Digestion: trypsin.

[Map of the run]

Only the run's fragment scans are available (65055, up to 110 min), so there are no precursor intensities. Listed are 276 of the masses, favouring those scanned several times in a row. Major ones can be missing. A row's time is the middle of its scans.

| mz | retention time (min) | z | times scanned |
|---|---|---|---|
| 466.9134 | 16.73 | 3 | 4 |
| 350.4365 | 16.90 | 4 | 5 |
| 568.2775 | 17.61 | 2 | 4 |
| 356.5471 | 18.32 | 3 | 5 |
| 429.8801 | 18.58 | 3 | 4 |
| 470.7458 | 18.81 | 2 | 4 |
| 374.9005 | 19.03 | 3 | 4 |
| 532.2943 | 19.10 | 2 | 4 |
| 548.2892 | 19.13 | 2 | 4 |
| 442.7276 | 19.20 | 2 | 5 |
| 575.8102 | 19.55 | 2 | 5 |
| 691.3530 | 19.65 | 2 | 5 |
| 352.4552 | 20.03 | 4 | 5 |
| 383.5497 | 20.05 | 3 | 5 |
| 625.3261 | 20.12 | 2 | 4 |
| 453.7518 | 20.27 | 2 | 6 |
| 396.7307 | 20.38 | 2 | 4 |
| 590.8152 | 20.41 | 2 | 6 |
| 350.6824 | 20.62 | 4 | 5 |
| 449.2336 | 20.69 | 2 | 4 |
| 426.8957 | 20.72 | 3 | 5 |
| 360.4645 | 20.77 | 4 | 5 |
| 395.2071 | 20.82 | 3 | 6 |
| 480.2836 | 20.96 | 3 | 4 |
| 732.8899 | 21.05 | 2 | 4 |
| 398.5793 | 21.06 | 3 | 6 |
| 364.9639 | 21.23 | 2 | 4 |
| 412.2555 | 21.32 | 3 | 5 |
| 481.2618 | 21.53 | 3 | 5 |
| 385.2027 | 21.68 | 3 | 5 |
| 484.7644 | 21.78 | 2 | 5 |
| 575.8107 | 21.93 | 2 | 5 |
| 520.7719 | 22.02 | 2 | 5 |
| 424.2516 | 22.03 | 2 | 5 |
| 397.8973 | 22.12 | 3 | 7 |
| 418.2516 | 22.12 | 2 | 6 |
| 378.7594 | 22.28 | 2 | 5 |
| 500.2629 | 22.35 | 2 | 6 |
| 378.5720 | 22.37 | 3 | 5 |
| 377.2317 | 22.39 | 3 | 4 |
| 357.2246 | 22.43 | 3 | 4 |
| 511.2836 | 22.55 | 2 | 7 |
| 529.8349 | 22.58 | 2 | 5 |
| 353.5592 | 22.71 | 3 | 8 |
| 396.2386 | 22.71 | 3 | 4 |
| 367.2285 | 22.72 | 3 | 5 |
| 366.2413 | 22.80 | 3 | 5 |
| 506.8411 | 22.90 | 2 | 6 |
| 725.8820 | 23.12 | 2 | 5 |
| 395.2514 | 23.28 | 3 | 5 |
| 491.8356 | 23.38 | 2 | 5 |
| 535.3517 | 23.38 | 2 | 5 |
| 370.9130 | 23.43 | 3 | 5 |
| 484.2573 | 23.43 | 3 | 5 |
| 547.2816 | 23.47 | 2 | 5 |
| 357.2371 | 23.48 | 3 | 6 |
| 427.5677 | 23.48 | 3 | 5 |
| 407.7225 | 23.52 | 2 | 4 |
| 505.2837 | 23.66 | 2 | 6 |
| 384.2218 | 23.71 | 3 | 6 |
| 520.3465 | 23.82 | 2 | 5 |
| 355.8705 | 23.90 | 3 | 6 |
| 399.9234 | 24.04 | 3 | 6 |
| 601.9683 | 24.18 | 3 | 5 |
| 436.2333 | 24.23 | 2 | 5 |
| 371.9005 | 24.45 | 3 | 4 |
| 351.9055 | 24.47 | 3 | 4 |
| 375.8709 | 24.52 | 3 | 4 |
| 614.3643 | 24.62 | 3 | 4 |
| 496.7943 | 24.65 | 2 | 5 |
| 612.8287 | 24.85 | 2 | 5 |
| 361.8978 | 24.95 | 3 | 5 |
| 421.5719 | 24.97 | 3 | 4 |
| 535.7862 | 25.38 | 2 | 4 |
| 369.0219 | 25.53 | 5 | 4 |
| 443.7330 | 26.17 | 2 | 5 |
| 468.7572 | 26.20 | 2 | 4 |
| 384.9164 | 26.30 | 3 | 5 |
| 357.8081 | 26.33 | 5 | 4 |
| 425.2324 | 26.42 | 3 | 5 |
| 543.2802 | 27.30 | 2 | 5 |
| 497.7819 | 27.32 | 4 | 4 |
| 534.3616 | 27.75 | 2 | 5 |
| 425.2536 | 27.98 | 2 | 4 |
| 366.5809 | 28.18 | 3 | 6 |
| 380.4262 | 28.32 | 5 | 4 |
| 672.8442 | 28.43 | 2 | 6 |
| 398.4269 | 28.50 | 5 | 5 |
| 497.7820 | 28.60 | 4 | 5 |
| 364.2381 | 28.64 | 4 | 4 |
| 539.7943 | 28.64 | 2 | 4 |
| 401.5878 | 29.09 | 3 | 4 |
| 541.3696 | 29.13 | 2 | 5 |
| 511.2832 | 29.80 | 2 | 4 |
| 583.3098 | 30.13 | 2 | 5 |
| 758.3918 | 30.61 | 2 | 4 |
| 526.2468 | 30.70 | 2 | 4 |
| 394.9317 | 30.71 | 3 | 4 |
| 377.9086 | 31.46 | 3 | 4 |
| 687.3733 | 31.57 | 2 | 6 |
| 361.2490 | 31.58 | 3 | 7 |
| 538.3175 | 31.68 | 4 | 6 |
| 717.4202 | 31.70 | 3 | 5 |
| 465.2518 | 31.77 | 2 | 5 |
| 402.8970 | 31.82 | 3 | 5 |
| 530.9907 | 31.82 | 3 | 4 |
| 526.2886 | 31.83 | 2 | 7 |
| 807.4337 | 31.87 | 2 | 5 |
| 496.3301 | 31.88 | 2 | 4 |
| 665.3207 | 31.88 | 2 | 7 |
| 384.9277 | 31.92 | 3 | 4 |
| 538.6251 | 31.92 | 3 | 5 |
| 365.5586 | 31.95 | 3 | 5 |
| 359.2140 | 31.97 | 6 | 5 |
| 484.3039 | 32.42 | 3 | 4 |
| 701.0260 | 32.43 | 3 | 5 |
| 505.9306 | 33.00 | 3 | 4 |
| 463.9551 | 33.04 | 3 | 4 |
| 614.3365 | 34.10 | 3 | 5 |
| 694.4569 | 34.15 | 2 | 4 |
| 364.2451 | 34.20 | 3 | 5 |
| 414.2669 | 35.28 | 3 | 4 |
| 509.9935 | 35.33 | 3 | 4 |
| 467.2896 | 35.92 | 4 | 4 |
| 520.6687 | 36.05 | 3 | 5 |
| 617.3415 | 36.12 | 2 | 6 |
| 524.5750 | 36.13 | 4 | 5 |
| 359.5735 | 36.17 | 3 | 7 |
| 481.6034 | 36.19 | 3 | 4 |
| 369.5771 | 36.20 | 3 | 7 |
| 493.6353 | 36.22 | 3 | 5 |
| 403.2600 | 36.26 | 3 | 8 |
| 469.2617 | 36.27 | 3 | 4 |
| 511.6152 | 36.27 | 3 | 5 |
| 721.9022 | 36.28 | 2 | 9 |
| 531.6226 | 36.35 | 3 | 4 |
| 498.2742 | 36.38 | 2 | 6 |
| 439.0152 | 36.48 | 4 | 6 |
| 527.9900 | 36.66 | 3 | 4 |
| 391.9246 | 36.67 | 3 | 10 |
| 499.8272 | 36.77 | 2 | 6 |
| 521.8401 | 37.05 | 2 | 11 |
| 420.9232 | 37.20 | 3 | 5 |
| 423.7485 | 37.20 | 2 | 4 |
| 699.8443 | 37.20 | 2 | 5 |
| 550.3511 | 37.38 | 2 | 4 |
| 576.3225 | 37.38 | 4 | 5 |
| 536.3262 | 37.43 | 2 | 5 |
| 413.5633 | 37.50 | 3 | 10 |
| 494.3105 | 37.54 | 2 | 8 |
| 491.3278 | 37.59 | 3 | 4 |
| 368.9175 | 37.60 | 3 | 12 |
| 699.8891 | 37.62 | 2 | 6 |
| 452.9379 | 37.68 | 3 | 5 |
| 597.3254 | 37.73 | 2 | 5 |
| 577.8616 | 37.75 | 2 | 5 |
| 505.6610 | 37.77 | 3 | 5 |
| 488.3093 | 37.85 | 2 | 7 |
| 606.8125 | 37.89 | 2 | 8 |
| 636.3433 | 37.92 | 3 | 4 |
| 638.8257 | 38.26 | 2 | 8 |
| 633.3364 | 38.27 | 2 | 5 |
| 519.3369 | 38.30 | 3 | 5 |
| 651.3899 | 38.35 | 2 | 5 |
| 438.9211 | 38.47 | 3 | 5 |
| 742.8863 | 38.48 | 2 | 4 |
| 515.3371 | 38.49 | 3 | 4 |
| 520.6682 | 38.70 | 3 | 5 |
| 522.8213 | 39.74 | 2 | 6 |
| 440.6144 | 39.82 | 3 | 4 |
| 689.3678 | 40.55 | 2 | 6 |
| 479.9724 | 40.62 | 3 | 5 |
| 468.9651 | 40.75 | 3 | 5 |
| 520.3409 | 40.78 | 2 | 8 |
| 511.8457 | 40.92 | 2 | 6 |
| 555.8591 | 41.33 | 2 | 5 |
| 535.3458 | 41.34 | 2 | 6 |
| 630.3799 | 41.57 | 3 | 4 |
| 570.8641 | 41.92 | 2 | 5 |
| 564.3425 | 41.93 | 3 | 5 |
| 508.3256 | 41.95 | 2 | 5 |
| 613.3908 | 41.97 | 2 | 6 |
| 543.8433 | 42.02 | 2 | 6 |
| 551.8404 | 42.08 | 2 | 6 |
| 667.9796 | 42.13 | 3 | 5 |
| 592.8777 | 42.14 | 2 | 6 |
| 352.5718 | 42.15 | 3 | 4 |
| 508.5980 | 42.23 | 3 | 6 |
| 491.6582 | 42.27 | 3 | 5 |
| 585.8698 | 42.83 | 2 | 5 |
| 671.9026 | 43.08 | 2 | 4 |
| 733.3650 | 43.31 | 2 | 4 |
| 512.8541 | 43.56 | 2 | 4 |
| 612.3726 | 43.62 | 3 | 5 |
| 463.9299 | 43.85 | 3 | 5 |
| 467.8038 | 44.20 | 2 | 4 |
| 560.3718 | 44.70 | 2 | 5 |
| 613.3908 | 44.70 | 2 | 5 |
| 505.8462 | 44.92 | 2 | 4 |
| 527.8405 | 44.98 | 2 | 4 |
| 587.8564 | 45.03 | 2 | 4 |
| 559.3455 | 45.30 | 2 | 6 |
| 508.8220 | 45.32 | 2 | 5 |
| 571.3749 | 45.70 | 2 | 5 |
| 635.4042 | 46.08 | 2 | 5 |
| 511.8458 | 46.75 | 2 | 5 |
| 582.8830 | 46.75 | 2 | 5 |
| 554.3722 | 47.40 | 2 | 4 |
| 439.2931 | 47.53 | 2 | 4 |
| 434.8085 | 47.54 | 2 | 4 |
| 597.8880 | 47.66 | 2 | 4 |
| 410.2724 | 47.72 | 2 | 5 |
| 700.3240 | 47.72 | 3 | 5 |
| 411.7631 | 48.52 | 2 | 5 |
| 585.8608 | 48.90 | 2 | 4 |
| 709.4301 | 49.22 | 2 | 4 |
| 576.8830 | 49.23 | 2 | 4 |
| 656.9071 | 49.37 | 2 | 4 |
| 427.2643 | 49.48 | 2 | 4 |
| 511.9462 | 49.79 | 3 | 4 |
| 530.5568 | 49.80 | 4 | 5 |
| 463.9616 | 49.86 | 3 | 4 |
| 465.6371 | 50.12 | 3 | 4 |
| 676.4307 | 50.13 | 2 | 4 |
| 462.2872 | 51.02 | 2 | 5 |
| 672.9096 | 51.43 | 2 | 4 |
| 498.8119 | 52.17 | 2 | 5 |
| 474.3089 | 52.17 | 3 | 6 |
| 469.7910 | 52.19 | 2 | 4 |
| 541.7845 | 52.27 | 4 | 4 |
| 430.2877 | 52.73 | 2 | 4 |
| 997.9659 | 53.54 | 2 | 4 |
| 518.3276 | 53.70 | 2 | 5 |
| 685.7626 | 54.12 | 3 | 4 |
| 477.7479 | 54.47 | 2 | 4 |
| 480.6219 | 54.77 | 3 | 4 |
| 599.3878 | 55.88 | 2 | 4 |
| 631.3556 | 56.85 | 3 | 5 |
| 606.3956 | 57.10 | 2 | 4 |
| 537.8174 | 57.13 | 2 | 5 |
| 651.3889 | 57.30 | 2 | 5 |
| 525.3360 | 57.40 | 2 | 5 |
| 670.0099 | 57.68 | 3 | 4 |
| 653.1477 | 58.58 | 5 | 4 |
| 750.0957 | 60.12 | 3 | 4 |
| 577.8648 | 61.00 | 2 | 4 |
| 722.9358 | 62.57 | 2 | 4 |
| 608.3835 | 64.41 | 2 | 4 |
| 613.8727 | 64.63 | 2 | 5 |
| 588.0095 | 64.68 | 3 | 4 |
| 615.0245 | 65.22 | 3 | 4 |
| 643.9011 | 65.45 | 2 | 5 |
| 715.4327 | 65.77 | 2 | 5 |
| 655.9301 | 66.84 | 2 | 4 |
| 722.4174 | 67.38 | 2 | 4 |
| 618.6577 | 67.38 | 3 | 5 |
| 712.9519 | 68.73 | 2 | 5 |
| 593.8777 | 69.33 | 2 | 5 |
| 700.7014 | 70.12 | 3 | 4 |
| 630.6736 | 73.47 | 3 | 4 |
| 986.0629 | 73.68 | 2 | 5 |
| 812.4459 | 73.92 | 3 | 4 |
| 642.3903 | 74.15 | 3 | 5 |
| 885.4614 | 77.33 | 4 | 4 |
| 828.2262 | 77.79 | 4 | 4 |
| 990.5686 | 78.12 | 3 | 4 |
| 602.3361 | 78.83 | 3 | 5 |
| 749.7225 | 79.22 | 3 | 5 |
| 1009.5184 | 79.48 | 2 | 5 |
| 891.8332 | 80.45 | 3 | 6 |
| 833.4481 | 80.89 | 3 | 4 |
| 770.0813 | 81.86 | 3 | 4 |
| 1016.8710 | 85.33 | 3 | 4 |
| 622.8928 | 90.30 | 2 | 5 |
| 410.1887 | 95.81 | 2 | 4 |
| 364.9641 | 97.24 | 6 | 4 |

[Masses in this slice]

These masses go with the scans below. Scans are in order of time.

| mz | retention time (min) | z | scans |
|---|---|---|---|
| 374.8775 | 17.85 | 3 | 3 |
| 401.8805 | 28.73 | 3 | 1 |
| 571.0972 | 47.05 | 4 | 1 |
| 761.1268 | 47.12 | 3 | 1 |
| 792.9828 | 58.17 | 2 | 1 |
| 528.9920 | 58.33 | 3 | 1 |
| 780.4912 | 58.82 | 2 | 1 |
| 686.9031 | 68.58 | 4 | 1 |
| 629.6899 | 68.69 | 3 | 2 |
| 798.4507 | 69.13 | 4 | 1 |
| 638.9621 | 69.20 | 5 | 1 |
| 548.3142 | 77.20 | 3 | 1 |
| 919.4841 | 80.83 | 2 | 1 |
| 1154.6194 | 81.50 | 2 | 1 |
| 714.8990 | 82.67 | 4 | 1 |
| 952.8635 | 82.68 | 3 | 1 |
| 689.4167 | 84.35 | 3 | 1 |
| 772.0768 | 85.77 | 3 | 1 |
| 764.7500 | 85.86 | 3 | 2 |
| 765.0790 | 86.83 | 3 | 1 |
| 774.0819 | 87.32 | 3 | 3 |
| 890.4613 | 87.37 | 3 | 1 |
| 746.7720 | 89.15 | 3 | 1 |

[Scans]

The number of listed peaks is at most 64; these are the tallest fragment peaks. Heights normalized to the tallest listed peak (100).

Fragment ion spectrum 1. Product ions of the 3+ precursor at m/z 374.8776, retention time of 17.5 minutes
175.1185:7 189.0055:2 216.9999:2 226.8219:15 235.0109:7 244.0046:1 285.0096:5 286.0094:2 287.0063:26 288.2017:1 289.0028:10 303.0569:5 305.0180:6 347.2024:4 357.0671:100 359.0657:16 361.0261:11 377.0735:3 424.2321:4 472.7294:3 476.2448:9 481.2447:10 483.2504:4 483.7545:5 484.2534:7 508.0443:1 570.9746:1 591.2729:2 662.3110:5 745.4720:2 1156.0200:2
Candidate sequences:
1. (+304.21)-RADEATR	90%
Peak assignments: 175.1185 is y1 | 347.2024 is y3 | 476.2448 is y4 | 591.2729 is y5 | 662.3110 is y6 | 424.2321 is b5²⁺

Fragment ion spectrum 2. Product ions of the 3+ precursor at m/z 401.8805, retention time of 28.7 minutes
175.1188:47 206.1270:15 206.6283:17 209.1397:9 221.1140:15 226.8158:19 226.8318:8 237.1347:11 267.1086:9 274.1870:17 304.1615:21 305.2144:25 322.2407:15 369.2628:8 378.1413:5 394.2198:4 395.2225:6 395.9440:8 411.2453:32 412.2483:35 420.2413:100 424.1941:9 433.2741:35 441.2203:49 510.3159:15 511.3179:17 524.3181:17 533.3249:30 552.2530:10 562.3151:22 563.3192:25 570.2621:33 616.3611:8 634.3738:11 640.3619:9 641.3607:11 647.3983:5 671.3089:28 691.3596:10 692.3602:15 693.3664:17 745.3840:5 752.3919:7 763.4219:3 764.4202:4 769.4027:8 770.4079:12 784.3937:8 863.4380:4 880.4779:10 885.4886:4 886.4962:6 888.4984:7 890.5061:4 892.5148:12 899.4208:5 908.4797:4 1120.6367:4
Candidate sequences:
1. (+304.21)-DLTEHQ(+0.98)R	99%
Peak assignments: 175.1188 is y1 | 304.1615 is y2 | 441.2203 is y3 | 221.1140 is y3²⁺ | 570.2621 is y4 | 671.3089 is y5 | 784.3937 is y6 | 420.2413 is b1 | 533.3249 is b2 | 634.3738 is b3 | 763.4219 is b4 | 424.1941 is y3-NH3 | 552.2530 is y4-H2O | 616.3611 is b3-H2O | 267.1086 is int. EH | 305.2144 is whole tag

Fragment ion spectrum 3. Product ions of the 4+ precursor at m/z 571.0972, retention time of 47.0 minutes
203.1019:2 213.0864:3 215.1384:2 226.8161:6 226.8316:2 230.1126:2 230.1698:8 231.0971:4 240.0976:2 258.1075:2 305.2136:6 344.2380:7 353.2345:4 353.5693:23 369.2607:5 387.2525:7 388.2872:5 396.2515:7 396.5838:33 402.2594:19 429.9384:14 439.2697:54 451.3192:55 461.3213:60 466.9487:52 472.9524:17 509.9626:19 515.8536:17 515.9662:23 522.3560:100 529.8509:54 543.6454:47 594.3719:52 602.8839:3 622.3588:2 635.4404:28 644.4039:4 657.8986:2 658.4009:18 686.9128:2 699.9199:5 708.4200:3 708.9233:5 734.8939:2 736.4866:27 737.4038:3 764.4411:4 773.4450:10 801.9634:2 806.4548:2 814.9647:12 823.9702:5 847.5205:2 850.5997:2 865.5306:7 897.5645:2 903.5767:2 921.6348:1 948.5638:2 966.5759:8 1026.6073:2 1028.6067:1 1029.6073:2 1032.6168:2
Candidate sequences:
1. (+304.21)-K(+304.21)LAHEQTETLAK(+304.21)	99%
Peak assignments: 451.3192 is y1 | 522.3560 is y2 | 635.4404 is y3 | 736.4866 is y4 | 865.5306 is y5 | 966.5759 is y6 | 369.2607 is b1²⁺ | 850.5997 is b2 | 921.6348 is b3 | 461.3213 is b3²⁺ | 529.8509 is b4²⁺ | 353.5693 is b4³⁺ | 594.3719 is b5²⁺ | 396.5838 is b5³⁺ | 658.4009 is b6²⁺ | 439.2697 is b6³⁺ | 708.9233 is b7²⁺ | 472.9524 is b7³⁺ | 773.4450 is b8²⁺ | 515.9662 is b8³⁺ | 823.9702 is b9²⁺ | 847.5205 is y5-H2O | 948.5638 is y6-H2O | 699.9199 is b7-H2O²⁺ | 764.4411 is b8-H2O²⁺ | 814.9647 is b9-H2O²⁺ | 203.1019 is int. TE-CO | 213.0864 is int. TE-H2O | 215.1384 is int. TL | 230.1126 is int. QT | 231.0971 is int. TE | 240.0976 is int. EQ-H2O | 258.1075 is int. EQ | 305.2136 is whole tag

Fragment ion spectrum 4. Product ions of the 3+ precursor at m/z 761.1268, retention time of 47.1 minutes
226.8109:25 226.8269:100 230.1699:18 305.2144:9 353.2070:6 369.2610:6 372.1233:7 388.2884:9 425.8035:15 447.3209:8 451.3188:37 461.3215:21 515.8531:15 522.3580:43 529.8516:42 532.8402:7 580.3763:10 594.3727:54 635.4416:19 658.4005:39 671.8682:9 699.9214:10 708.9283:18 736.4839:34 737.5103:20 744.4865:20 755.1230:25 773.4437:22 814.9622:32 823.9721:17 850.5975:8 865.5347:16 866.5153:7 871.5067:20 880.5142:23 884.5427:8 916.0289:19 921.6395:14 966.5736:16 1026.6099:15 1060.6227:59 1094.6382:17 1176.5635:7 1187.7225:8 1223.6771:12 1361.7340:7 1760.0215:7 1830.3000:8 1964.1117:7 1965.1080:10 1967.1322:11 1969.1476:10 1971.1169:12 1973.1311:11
The same neutral mass as scan 3, in a different charge state and at about the same time. Recurring here: scan 3's b8²⁺, b9²⁺, y1, y2, y3, y4, y5 and y6.
Candidate sequences:
1. (+304.21)-K(+304.21)LAHEQTETLAK(+304.21)	99%
Peak assignments: 451.3188 is y1 | 522.3580 is y2 | 635.4416 is y3 | 736.4839 is y4 | 865.5347 is y5 | 966.5736 is y6 | 1094.6382 is y7 | 1223.6771 is y8 | 737.5103 is b1 | 369.2610 is b1²⁺ | 850.5975 is b2 | 425.8035 is b2²⁺ | 921.6395 is b3 | 461.3215 is b3²⁺ | 529.8516 is b4²⁺ | 1187.7225 is b5 | 594.3727 is b5²⁺ | 658.4005 is b6²⁺ | 708.9283 is b7²⁺ | 773.4437 is b8²⁺ | 823.9721 is b9²⁺ | 1760.0215 is b10 | 880.5142 is b10²⁺ | 916.0289 is b11²⁺ | 671.8682 is y9-H2O²⁺ | 699.9214 is b7-H2O²⁺ | 814.9622 is b9-H2O²⁺ | 871.5067 is b10-H2O²⁺ | 755.1230 is parent-H2O³⁺ | 305.2144 is whole tag

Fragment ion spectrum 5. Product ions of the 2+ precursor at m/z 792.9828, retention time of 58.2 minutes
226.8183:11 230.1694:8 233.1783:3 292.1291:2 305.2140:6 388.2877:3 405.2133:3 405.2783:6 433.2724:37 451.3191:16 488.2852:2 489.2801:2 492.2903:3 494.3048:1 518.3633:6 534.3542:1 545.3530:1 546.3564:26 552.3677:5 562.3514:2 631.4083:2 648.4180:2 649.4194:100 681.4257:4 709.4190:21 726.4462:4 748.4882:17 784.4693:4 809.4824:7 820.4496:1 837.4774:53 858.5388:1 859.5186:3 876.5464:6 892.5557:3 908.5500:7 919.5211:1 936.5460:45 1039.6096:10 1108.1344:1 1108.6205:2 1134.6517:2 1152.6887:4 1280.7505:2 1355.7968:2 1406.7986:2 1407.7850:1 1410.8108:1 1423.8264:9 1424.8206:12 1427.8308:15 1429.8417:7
Candidate sequences:
1. (+304.21)-QIYQVPTK(+304.21)	99%
Peak assignments: 451.3191 is y1 | 552.3677 is y2 | 649.4194 is y3 | 748.4882 is y4 | 876.5464 is y5 | 1039.6096 is y6 | 1152.6887 is y7 | 433.2724 is b1 | 546.3564 is b2 | 709.4190 is b3 | 837.4774 is b4 | 936.5460 is b5 | 1134.6517 is b7 | 534.3542 is y2-H2O | 631.4083 is y3-H2O | 858.5388 is y5-H2O | 859.5186 is y5-NH3 | 820.4496 is b4-NH3 | 919.5211 is b5-NH3 | 405.2783 is a1 | 518.3633 is a2 | 681.4257 is a3 | 809.4824 is a4 | 908.5500 is a5 | 784.4693 is parent-NH3²⁺ | 292.1291 is int. YQ | 405.2133 is int. IYQ | 305.2140 is whole tag

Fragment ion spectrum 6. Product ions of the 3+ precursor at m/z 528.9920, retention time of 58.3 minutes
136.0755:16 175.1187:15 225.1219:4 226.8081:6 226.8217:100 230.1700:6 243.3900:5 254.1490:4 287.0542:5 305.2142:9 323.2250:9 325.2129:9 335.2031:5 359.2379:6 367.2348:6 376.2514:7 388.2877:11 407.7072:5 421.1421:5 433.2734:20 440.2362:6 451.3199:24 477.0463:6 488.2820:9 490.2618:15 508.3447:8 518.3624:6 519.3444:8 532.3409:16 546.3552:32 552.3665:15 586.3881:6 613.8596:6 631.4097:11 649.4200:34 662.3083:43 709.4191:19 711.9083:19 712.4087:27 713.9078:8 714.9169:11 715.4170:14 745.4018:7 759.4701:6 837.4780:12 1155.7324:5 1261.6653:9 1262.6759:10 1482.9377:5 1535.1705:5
The same neutral mass as scan 5, at another charge and at about the same time. The peaks in common include that scan's b1, b2, b3, b4, y1, y2 and y3.
Candidate sequences:
1. (+304.21)-QIYQVPTK(+304.21)	99%
Peak assignments: 451.3199 is y1 | 552.3665 is y2 | 649.4200 is y3 | 325.2129 is y3²⁺ | 433.2734 is b1 | 546.3552 is b2 | 709.4191 is b3 | 837.4780 is b4 | 631.4097 is y3-H2O | 518.3624 is a2 | 136.0755 is Imm-Y | 305.2142 is whole tag

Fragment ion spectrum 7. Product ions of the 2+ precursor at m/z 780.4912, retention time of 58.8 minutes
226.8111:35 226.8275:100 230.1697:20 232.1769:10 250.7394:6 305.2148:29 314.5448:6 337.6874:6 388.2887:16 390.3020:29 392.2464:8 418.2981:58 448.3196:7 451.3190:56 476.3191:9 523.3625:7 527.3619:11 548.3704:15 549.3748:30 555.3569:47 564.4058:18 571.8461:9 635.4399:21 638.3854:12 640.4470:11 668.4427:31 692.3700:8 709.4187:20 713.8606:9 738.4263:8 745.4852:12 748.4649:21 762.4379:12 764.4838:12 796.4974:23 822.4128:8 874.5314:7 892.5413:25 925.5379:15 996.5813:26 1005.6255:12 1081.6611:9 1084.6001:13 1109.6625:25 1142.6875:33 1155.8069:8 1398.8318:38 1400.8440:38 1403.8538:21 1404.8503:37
Candidate sequences:
1. (+304.21)-IHLQEAIK(+304.21)	99%
Peak assignments: 451.3190 is y1 | 564.4058 is y2 | 635.4399 is y3 | 764.4838 is y4 | 892.5413 is y5 | 1005.6255 is y6 | 1142.6875 is y7 | 571.8461 is y7²⁺ | 418.2981 is b1 | 555.3569 is b2 | 668.4427 is b3 | 796.4974 is b4 | 925.5379 is b5 | 996.5813 is b6 | 1109.6625 is b7 | 874.5314 is y5-H2O | 390.3020 is a1 | 527.3619 is a2 | 640.4470 is a3 | 1081.6611 is a7 | 305.2148 is whole tag

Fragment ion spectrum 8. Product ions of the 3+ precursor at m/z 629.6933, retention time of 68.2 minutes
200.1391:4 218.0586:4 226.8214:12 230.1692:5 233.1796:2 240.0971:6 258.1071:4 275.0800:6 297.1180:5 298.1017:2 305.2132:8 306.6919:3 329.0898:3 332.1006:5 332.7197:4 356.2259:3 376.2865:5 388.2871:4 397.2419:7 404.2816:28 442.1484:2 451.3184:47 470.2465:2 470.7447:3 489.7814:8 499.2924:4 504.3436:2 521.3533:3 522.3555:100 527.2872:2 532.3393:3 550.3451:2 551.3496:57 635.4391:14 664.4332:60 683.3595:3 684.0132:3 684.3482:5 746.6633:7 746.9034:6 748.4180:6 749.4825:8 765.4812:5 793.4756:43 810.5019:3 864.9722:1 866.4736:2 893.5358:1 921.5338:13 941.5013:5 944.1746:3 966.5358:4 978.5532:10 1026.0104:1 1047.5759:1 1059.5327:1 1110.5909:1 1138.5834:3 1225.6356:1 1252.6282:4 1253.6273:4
Candidate sequences:
1. (+304.21)-VFIEQGC(+57.02)NIAK(+304.21)	99%
Peak assignments: 451.3184 is y1 | 522.3555 is y2 | 635.4391 is y3 | 749.4825 is y4 | 966.5358 is y6 | 404.2816 is b1 | 551.3496 is b2 | 664.4332 is b3 | 793.4756 is b4 | 921.5338 is b5 | 978.5532 is b6 | 1138.5834 is b7 | 1252.6282 is b8 | 504.3436 is y2-H2O | 376.2865 is a1 | 765.4812 is a4 | 893.5358 is a5 | 1110.5909 is a7 | 218.0586 is int. GC(+57.02) | 240.0971 is int. EQ-H2O | 258.1071 is int. EQ | 275.0800 is int. C(+57.02)N | 332.1006 is int. GC(+57.02)N | 305.2132 is whole tag | 1253.6273 is b8+i

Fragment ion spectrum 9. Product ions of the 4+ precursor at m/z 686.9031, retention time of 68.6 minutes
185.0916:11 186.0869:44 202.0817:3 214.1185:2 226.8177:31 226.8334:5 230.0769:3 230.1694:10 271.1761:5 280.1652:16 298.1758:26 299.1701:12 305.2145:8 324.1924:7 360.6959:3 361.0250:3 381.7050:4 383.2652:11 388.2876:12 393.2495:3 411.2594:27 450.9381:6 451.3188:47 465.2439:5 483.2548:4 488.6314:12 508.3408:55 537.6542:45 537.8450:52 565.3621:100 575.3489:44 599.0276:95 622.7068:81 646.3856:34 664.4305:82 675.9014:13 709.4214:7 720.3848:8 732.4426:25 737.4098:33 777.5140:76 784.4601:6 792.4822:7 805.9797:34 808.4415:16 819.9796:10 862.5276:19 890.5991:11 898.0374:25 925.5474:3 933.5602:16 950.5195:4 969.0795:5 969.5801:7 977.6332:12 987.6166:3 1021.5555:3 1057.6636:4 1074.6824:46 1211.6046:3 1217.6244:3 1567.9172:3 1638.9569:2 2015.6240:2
Candidate sequences:
1. (+304.21)-RADDK(+304.21)GVIFIAAAANDGK(+304.21)	99%
Peak assignments: 451.3188 is y1 | 508.3408 is y2 | 737.4098 is y4 | 808.4415 is y5 | 950.5195 is y7 | 1021.5555 is y8 | 324.1924 is b3²⁺ | 381.7050 is b4²⁺ | 675.9014 is b7²⁺ | 450.9381 is b7³⁺ | 732.4426 is b8²⁺ | 488.6314 is b8³⁺ | 805.9797 is b9²⁺ | 537.6542 is b9³⁺ | 862.5276 is b10²⁺ | 575.3489 is b10³⁺ | 898.0374 is b11²⁺ | 599.0276 is b11³⁺ | 933.5602 is b12²⁺ | 622.7068 is b12³⁺ | 969.0795 is b13²⁺ | 646.3856 is b13³⁺ | 720.3848 is y4-NH3 | 360.6959 is y4-NH3²⁺ | 186.0869 is int. AN | 202.0817 is int. ND-CO | 214.1185 is int. AAA | 230.0769 is int. ND | 305.2145 is whole tag | 969.5801 is b13²⁺+i

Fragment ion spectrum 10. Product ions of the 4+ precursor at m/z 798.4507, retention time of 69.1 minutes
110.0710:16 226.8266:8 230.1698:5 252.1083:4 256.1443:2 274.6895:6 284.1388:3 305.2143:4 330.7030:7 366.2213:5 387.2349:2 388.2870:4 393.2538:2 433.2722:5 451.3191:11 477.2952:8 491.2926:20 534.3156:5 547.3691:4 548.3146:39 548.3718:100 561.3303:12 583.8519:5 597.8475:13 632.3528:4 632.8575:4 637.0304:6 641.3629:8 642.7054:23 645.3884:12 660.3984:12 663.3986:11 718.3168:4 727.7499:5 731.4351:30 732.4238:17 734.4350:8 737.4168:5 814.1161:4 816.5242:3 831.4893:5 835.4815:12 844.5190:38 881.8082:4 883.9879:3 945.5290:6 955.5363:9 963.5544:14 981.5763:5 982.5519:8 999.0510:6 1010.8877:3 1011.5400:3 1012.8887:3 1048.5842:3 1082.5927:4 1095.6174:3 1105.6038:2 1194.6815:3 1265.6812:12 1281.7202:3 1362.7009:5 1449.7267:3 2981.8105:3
Candidate sequences:
1. (+304.21)-QQVALHNVSPK(+304.21)DPWFTADPK(+304.21)	65%
2. (+304.21)-QQVAIHNVSPK(+304.21)DPWFTADPK(+304.21)	35%
These differ only by I and L, which have the same mass.
Peak assignments for the leading candidate: 451.3191 is y1 | 548.3718 is y2 | 274.6895 is y2²⁺ | 663.3986 is y3 | 734.4350 is y4 | 835.4815 is y5 | 982.5519 is y6 | 1265.6812 is y8 | 955.5363 is y11²⁺ | 999.0510 is y12²⁺ | 1048.5842 is y13²⁺ | 1105.6038 is y14²⁺ | 433.2722 is b1 | 561.3303 is b2 | 660.3984 is b3 | 731.4351 is b4 | 844.5190 is b5 | 981.5763 is b6 | 491.2926 is b6²⁺ | 1095.6174 is b7 | 548.3146 is b7²⁺ | 1194.6815 is b8 | 597.8475 is b8²⁺ | 1281.7202 is b9 | 641.3629 is b9²⁺ | 963.5544 is b12²⁺ | 642.7054 is b12³⁺ | 881.8082 is b18³⁺ | 645.3884 is y3-H2O | 1362.7009 is y9-H2O | 632.3528 is b9-H2O²⁺ | 816.5242 is a5 | 252.1083 is int. HN | 256.1443 is int. PW-CO | 284.1388 is int. PW | 718.3168 is int. PWFTAD | 732.4238 is int. SPK(+304.21)D | 110.0710 is Imm-H | 305.2143 is whole tag | 632.8575 is b9-H2O²⁺+i

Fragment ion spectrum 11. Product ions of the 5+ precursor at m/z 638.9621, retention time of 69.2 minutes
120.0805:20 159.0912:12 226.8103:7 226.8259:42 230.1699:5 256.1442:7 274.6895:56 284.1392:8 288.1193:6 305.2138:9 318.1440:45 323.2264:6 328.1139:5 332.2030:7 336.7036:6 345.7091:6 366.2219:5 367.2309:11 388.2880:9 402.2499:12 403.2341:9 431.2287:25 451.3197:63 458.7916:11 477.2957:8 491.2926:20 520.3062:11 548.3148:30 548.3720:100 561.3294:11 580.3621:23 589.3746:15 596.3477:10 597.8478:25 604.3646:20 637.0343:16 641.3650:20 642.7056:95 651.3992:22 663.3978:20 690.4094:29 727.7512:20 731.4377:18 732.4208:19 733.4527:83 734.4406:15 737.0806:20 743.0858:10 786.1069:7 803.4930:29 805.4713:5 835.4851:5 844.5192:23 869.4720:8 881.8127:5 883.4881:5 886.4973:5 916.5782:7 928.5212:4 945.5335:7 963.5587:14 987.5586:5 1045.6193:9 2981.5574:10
Candidate sequences:
1. (+304.21)-QQVALHNVSPK(+304.21)DPWFTADPK(+304.21)	65%
2. (+304.21)-QQVAIHNVSPK(+304.21)DPWFTADPK(+304.21)	35%
These differ only by I and L, which have the same mass.
Peak assignments for the leading candidate: 451.3197 is y1 | 548.3720 is y2 | 274.6895 is y2²⁺ | 663.3978 is y3 | 332.2030 is y3²⁺ | 734.4406 is y4 | 835.4851 is y5 | 561.3294 is b2 | 731.4377 is b4 | 844.5192 is b5 | 491.2926 is b6²⁺ | 548.3148 is b7²⁺ | 597.8478 is b8²⁺ | 641.3650 is b9²⁺ | 604.3646 is b11³⁺ | 963.5587 is b12²⁺ | 642.7056 is b12³⁺ | 737.0806 is b14³⁺ | 786.1069 is b15³⁺ | 881.8127 is b18³⁺ | 256.1442 is int. PW-CO | 284.1392 is int. PW | 288.1193 is int. TAD | 732.4208 is int. SPK(+304.21)D | 928.5212 is int. PK(+304.21)DPW | 120.0805 is Imm-F | 159.0912 is Imm-W | 305.2138 is whole tag

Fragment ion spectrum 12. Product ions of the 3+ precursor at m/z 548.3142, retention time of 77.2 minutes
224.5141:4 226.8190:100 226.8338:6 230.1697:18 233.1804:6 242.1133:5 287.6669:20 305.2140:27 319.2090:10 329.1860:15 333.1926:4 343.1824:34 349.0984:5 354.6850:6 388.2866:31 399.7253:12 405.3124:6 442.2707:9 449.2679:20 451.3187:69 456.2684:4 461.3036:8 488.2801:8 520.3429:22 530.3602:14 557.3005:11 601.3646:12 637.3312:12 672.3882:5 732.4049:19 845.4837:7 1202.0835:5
Candidate sequences:
1. (+304.21)-HDQLLMLIAER	99%
Peak assignments: 488.2801 is y4 | 601.3646 is y5 | 732.4049 is y6 | 845.4837 is y7 | 442.2707 is b1 | 557.3005 is b2 | 343.1824 is b3²⁺ | 399.7253 is b4²⁺ | 456.2684 is b5²⁺ | 305.2140 is whole tag

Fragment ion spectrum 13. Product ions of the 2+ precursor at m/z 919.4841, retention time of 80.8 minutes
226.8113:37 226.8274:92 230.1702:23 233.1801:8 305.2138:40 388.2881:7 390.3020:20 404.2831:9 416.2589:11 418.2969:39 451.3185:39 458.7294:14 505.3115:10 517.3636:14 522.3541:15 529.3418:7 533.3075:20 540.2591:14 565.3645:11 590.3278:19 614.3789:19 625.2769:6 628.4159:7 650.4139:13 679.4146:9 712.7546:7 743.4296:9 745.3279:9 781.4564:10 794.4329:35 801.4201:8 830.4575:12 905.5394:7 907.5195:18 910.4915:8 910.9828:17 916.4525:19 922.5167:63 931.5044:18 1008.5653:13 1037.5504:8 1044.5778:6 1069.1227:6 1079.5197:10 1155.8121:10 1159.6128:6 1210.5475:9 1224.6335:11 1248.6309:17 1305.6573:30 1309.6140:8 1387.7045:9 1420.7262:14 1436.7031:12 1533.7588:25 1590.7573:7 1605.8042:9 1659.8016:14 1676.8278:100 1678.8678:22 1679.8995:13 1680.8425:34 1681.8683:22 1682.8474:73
Candidate sequences:
1. (+304.21)-PMGPNDYMVIGLAR	99%
Peak assignments: 416.2589 is y4 | 529.3418 is y5 | 628.4159 is y6 | 922.5167 is y8 | 1037.5504 is y9 | 1248.6309 is y11 | 1305.6573 is y12 | 1436.7031 is y13 | 533.3075 is b2 | 590.3278 is b3 | 801.4201 is b5 | 916.4525 is b6 | 1079.5197 is b7 | 1210.5475 is b8 | 1309.6140 is b9 | 505.3115 is a2 | 910.4915 is parent-H2O²⁺ | 910.9828 is parent-NH3²⁺ | 305.2138 is whole tag

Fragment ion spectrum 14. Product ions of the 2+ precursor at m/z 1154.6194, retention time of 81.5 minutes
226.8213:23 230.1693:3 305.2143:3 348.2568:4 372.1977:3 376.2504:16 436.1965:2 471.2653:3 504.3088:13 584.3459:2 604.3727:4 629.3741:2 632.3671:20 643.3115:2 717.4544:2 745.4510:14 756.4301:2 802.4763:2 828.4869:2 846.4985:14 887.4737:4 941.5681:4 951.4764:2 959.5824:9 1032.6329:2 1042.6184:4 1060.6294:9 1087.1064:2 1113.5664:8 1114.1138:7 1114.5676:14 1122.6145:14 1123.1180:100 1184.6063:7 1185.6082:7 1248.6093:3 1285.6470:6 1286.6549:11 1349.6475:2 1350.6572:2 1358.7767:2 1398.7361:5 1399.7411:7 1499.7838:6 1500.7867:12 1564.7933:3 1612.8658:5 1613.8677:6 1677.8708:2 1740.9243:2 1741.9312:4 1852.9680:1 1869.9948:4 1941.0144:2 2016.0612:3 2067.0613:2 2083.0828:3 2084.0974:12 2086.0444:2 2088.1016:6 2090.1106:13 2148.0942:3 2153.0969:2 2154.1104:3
Candidate sequences:
1. (+304.21)-AQQLTLTAPEMTALVGGM(+15.99)R	95%
Peak assignments: 436.1965 is y4 | 951.4764 is y9 | 1248.6093 is y12 | 1349.6475 is y13 | 376.2504 is b1 | 504.3088 is b2 | 632.3671 is b3 | 745.4510 is b4 | 846.4985 is b5 | 959.5824 is b6 | 1060.6294 is b7 | 372.1977 is y4-CH4SO | 471.2653 is y5-CH4SO | 584.3459 is y6-CH4SO | 756.4301 is y8-CH4SO | 887.4737 is y9-CH4SO | 1113.5664 is y11-CH4SO | 1184.6063 is y12-CH4SO | 1285.6470 is y13-CH4SO | 1398.7361 is y14-CH4SO | 1499.7838 is y15-CH4SO | 1612.8658 is y16-CH4SO | 1740.9243 is y17-CH4SO | 828.4869 is b5-H2O | 941.5681 is b6-H2O | 1042.6184 is b7-H2O | 348.2568 is a1 | 604.3727 is a3 | 717.4544 is a4 | 1032.6329 is a7 | 1122.6145 is parent-CH4SO²⁺ | 643.3115 is int. PEMTAL | 305.2143 is whole tag | 1185.6082 is y12-CH4SO+i | 1350.6572 is y13+i | 1399.7411 is y14-CH4SO+i | 1613.8677 is y16-CH4SO+i

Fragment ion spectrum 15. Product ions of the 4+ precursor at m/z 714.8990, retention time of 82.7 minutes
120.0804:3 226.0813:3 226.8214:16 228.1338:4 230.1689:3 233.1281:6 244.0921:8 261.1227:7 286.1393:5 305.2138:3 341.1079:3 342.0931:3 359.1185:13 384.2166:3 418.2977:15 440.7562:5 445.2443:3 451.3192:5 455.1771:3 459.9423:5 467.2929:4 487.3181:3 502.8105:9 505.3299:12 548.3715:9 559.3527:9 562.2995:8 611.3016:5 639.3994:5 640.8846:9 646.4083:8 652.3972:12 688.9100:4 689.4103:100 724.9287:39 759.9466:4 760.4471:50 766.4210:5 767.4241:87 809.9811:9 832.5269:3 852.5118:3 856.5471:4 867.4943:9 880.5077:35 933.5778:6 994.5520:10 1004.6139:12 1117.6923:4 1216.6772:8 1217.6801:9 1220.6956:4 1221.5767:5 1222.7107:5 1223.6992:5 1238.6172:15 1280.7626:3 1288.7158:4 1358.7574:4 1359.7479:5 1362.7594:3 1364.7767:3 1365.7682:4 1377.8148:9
Candidate sequences:
1. (+304.21)-LSFDINEDVAAPYIATGARPK(+304.21)	99%
Peak assignments: 451.3192 is y1 | 548.3715 is y2 | 832.5269 is y5 | 933.5778 is y6 | 467.2929 is y6²⁺ | 1004.6139 is y7 | 502.8105 is y7²⁺ | 1117.6923 is y8 | 559.3527 is y8²⁺ | 1280.7626 is y9 | 640.8846 is y9²⁺ | 1377.8148 is y10 | 689.4103 is y10²⁺ | 459.9423 is y10³⁺ | 724.9287 is y11²⁺ | 760.4471 is y12²⁺ | 809.9811 is y13²⁺ | 867.4943 is y14²⁺ | 418.2977 is b1 | 505.3299 is b2 | 652.3972 is b3 | 767.4241 is b4 | 880.5077 is b5 | 994.5520 is b6 | 1238.6172 is b8 | 487.3181 is b2-H2O | 852.5118 is a5 | 226.0813 is int. NE-H2O | 228.1338 is int. IN | 233.1281 is int. PY-CO | 244.0921 is int. NE | 261.1227 is int. PY | 286.1393 is int. DVA | 341.1079 is int. NED-H2O | 359.1185 is int. NED | 445.2443 is int. APYI | 120.0804 is Imm-F | 305.2138 is whole tag

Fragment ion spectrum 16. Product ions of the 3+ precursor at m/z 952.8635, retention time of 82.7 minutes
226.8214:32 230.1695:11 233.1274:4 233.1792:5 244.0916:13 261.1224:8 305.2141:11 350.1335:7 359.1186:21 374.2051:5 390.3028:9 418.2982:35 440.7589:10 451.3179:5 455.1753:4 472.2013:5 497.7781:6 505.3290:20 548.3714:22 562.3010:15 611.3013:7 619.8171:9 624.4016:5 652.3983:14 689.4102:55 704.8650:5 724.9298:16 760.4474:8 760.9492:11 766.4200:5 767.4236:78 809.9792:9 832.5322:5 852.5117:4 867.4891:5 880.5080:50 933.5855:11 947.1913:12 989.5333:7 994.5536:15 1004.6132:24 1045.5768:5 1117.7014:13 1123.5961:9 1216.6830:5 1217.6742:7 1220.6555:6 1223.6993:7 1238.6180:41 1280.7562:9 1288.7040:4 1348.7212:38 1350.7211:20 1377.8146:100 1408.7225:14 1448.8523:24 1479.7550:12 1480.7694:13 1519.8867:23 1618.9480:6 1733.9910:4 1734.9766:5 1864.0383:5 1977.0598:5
The same neutral mass as scan 15, at another charge and at about the same time. Recurring here: that scan's y8, y9, y10, y10²⁺, y11²⁺, y12²⁺, y13²⁺ and y14²⁺.
Candidate sequences:
1. (+304.21)-LSFDINEDVAAPYIATGARPK(+304.21)	99%
Peak assignments: 451.3179 is y1 | 548.3714 is y2 | 832.5322 is y5 | 933.5855 is y6 | 1004.6132 is y7 | 1117.7014 is y8 | 1280.7562 is y9 | 1377.8146 is y10 | 689.4102 is y10²⁺ | 1448.8523 is y11 | 724.9298 is y11²⁺ | 1519.8867 is y12 | 760.4474 is y12²⁺ | 1618.9480 is y13 | 809.9792 is y13²⁺ | 1733.9910 is y14 | 867.4891 is y14²⁺ | 1977.0598 is y16 | 1045.5768 is y17²⁺ | 418.2982 is b1 | 505.3290 is b2 | 652.3983 is b3 | 767.4236 is b4 | 880.5080 is b5 | 994.5536 is b6 | 1123.5961 is b7 | 1238.6180 is b8 | 1408.7225 is b10 | 1479.7550 is b11 | 390.3028 is a1 | 624.4016 is a3 | 852.5117 is a5 | 947.1913 is parent-NH3³⁺ | 233.1274 is int. PY-CO | 244.0916 is int. NE | 261.1224 is int. PY | 350.1335 is int. SFD | 359.1186 is int. NED | 374.2051 is int. PYI | 472.2013 is int. DINE | 305.2141 is whole tag | 760.9492 is y12²⁺+i | 1480.7694 is b11+i

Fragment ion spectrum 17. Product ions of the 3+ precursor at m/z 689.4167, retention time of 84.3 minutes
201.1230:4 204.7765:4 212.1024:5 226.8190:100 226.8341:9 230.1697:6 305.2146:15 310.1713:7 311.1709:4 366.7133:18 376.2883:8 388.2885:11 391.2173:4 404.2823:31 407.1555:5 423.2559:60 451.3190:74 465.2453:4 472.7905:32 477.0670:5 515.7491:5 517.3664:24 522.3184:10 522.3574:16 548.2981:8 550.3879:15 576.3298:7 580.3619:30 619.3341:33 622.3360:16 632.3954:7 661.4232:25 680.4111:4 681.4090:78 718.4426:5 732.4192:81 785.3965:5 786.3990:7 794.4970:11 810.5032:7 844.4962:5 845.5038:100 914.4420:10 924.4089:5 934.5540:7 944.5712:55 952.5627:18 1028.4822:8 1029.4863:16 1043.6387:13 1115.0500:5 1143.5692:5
Candidate sequences:
1. (+304.21)-QADLLVVAGTITEK(+304.21)	99%
Peak assignments: 451.3190 is y1 | 580.3619 is y2 | 681.4090 is y3 | 794.4970 is y4 | 952.5627 is y6 | 619.3341 is b3 | 732.4192 is b4 | 845.5038 is b5 | 944.5712 is b6 | 1043.6387 is b7 | 934.5540 is y6-H2O | 305.2146 is whole tag

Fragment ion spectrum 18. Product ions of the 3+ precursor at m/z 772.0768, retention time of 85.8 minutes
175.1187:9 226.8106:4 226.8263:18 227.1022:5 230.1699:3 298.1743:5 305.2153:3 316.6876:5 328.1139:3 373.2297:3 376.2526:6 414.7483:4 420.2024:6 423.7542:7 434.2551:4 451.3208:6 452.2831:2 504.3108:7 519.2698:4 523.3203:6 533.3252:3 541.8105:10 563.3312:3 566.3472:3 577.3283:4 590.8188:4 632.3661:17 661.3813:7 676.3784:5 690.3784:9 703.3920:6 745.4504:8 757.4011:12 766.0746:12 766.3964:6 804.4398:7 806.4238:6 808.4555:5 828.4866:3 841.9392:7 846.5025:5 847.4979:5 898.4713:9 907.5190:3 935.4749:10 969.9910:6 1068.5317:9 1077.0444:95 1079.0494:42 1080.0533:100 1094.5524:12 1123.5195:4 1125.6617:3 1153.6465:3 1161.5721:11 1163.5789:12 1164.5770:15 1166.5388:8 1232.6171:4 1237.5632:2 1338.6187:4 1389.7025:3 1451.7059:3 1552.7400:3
Candidate sequences: unassigned

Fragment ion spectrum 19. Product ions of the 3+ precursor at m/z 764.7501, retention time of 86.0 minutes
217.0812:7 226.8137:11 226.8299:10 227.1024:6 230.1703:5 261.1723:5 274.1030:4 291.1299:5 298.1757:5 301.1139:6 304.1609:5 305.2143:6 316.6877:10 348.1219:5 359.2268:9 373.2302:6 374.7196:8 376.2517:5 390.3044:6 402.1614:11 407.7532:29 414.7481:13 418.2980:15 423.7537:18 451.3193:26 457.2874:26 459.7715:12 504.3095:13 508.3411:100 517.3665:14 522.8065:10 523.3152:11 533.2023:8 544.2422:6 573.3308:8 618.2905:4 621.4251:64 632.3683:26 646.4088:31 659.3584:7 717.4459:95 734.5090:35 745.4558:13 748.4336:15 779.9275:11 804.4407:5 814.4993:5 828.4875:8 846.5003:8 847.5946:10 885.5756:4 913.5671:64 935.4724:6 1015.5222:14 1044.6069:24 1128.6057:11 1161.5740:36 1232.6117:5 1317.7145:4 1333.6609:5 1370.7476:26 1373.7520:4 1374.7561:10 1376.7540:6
Compared with scan 14, the neutral mass is about 16.00 Da lighter. The peaks in common include scan 14's b1, b2, b3, b4 and b5. Shifted by that mass: that scan's y9 to 935.4724, y12 to 1232.6117, y13 to 1333.6609.
Candidate sequences:
1. (+304.21)-AQQLTLTAPEMTALVGGMR	90%
Peak assignments: 804.4407 is y8 | 935.4724 is y9 | 1161.5740 is y11 | 1232.6117 is y12 | 1333.6609 is y13 | 376.2517 is b1 | 504.3095 is b2 | 632.3683 is b3 | 745.4558 is b4 | 846.5003 is b5 | 828.4875 is b5-H2O | 305.2143 is whole tag

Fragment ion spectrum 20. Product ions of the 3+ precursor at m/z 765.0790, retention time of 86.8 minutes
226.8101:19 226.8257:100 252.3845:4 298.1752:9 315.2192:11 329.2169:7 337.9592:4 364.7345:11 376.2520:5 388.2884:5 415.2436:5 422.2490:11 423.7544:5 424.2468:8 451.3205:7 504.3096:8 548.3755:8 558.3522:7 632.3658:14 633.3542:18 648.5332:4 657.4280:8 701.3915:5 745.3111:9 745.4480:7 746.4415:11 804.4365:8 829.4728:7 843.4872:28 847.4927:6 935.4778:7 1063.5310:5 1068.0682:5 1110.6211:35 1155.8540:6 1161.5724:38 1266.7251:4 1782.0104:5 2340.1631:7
Relative to scan 19, the neutral mass is about 0.99 Da heavier. Shared peaks include that scan's b1, b2, y8, y9 and y11. Moved by the same mass: scan 19's b3 to 633.3542, b4 to 746.4415, b5 to 847.4927.
Candidate sequences:
1. (+304.21)-AQQ(+0.98)LTLTAPEMTALVGGMR	95%
Peak assignments: 632.3658 is y6 | 804.4365 is y8 | 935.4778 is y9 | 1161.5724 is y11 | 376.2520 is b1 | 504.3096 is b2 | 633.3542 is b3 | 746.4415 is b4 | 847.4927 is b5 | 829.4728 is b5-H2O

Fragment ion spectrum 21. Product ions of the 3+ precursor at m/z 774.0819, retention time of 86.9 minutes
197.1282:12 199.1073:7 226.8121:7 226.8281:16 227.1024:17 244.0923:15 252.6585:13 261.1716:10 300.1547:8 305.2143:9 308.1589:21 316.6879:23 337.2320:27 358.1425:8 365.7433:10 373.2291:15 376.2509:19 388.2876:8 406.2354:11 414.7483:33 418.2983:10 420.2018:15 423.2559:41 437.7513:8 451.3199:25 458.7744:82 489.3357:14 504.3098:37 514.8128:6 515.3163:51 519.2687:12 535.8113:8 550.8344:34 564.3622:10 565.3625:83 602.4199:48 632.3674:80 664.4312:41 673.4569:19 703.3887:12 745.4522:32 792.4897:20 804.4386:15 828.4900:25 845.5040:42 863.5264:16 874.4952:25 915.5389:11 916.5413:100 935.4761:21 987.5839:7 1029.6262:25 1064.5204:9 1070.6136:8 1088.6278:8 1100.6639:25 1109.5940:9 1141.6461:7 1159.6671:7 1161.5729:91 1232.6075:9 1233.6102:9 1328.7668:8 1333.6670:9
Compared with scan 19, the neutral mass is about 28.00 Da heavier. Shared peaks include that scan's b2, b3, b4, y8, y9, y11, y12 and y13. Shifted by that mass: that scan's b5 to 874.4952.
Candidate sequences:
1. (+304.21)-AQQLT(+27.99)LTAPEMTALVGGMR	90%
Peak assignments: 420.2018 is y4 | 519.2687 is y5 | 703.3887 is y7 | 804.4386 is y8 | 935.4761 is y9 | 1064.5204 is y10 | 1161.5729 is y11 | 1232.6075 is y12 | 1333.6670 is y13 | 376.2509 is b1 | 504.3098 is b2 | 632.3674 is b3 | 745.4522 is b4 | 874.4952 is b5 | 987.5839 is b6 | 1088.6278 is b7 | 1159.6671 is b8 | 1070.6136 is b7-H2O | 1141.6461 is b8-H2O | 358.1425 is int. PEM | 305.2143 is whole tag | 1233.6102 is y12+i

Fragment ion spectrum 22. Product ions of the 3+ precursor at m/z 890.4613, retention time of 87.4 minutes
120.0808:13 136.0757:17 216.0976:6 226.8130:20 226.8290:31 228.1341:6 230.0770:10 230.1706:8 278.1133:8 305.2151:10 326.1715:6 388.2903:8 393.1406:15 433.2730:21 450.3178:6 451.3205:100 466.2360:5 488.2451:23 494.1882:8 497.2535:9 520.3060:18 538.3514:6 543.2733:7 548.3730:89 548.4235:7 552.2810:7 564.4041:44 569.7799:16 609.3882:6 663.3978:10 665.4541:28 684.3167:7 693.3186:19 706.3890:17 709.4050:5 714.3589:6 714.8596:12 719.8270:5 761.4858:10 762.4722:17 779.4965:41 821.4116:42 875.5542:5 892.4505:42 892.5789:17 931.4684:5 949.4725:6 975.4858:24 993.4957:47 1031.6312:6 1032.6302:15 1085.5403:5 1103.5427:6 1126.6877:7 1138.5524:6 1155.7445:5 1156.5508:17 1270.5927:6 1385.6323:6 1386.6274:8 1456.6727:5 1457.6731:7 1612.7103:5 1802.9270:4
Candidate sequences:
1. (+304.21)-QSWDATYNDASSFLNTLK(+304.21)	99%
Peak assignments: 451.3205 is y1 | 564.4041 is y2 | 665.4541 is y3 | 779.4965 is y4 | 892.5789 is y5 | 1126.6877 is y7 | 433.2730 is b1 | 520.3060 is b2 | 706.3890 is b3 | 821.4116 is b4 | 892.4505 is b5 | 993.4957 is b6 | 1156.5508 is b7 | 1270.5927 is b8 | 1385.6323 is b9 | 1456.6727 is b10 | 761.4858 is y4-H2O | 762.4722 is y4-NH3 | 875.5542 is y5-NH3 | 975.4858 is b6-H2O | 1138.5524 is b7-H2O | 1612.7103 is b12-H2O | 216.0976 is int. NT | 228.1341 is int. LN | 230.0770 is int. ND | 278.1133 is int. YN | 393.1406 is int. YND | 494.1882 is int. TYND | 120.0808 is Imm-F | 136.0757 is Imm-Y | 305.2151 is whole tag | 1386.6274 is b9+i | 1457.6731 is b10+i

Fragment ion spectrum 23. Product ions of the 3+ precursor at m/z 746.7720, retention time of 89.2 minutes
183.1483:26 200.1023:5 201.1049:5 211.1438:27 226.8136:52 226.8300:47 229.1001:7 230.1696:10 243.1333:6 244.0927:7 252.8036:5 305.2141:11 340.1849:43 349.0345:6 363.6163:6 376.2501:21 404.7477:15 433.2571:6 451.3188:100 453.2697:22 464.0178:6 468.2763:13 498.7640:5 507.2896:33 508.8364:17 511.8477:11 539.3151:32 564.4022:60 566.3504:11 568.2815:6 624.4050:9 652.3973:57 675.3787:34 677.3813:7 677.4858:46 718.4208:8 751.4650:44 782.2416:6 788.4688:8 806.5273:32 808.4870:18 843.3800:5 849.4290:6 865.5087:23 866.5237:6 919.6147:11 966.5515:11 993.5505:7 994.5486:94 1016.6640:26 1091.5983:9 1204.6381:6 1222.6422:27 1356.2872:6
Candidate sequences:
1. (+304.21)-YAIVGGEPMPLELIK(+304.21)	99%
Peak assignments: 451.3188 is y1 | 564.4022 is y2 | 677.4858 is y3 | 806.5273 is y4 | 919.6147 is y5 | 1016.6640 is y6 | 508.8364 is y6²⁺ | 468.2763 is b1 | 539.3151 is b2 | 652.3973 is b3 | 751.4650 is b4 | 808.4870 is b5 | 865.5087 is b6 | 994.5486 is b7 | 1091.5983 is b8 | 1222.6422 is b9 | 1204.6381 is b9-H2O | 624.4050 is a3 | 966.5515 is a7 | 183.1483 is int. PL-CO | 201.1049 is int. PM-CO | 211.1438 is int. PL | 229.1001 is int. PM | 243.1333 is int. LE | 244.0927 is int. GGE | 340.1849 is int. PLE | 453.2697 is int. PLEL | 566.3504 is int. PLELI | 568.2815 is int. PMPLE | 305.2141 is whole tag

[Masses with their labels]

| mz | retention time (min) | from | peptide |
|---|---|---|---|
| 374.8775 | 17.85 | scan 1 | (+304.21)-RADEATR |
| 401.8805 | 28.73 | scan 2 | (+304.21)-DLTEHQ(+0.98)R |
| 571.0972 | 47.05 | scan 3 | (+304.21)-K(+304.21)LAHEQTETLAK(+304.21) |
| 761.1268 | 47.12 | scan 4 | (+304.21)-K(+304.21)LAHEQTETLAK(+304.21) |
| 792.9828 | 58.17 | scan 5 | (+304.21)-QIYQVPTK(+304.21) |
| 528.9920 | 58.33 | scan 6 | (+304.21)-QIYQVPTK(+304.21) |
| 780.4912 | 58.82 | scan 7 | (+304.21)-IHLQEAIK(+304.21) |
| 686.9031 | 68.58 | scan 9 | (+304.21)-RADDK(+304.21)GVIFIAAAANDGK(+304.21) |
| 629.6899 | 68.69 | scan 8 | (+304.21)-VFIEQGC(+57.02)NIAK(+304.21) |
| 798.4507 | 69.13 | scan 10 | (+304.21)-QQVALHNVSPK(+304.21)DPWFTADPK(+304.21) (I or L uncertain) |
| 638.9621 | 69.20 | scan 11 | (+304.21)-QQVALHNVSPK(+304.21)DPWFTADPK(+304.21) (I or L uncertain) |
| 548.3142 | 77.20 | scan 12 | (+304.21)-HDQLLMLIAER |
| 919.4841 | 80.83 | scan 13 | (+304.21)-PMGPNDYMVIGLAR |
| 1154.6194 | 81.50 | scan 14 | (+304.21)-AQQLTLTAPEMTALVGGM(+15.99)R |
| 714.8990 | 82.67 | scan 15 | (+304.21)-LSFDINEDVAAPYIATGARPK(+304.21) |
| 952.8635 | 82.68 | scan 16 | (+304.21)-LSFDINEDVAAPYIATGARPK(+304.21) |
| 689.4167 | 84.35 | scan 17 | (+304.21)-QADLLVVAGTITEK(+304.21) |
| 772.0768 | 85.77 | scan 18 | unknown |
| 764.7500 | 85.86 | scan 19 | (+304.21)-AQQLTLTAPEMTALVGGMR |
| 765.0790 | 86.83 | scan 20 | (+304.21)-AQQ(+0.98)LTLTAPEMTALVGGMR |
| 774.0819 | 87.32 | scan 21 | (+304.21)-AQQLT(+27.99)LTAPEMTALVGGMR |
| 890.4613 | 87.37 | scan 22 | (+304.21)-QSWDATYNDASSFLNTLK(+304.21) |
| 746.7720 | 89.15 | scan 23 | (+304.21)-YAIVGGEPMPLELIK(+304.21) |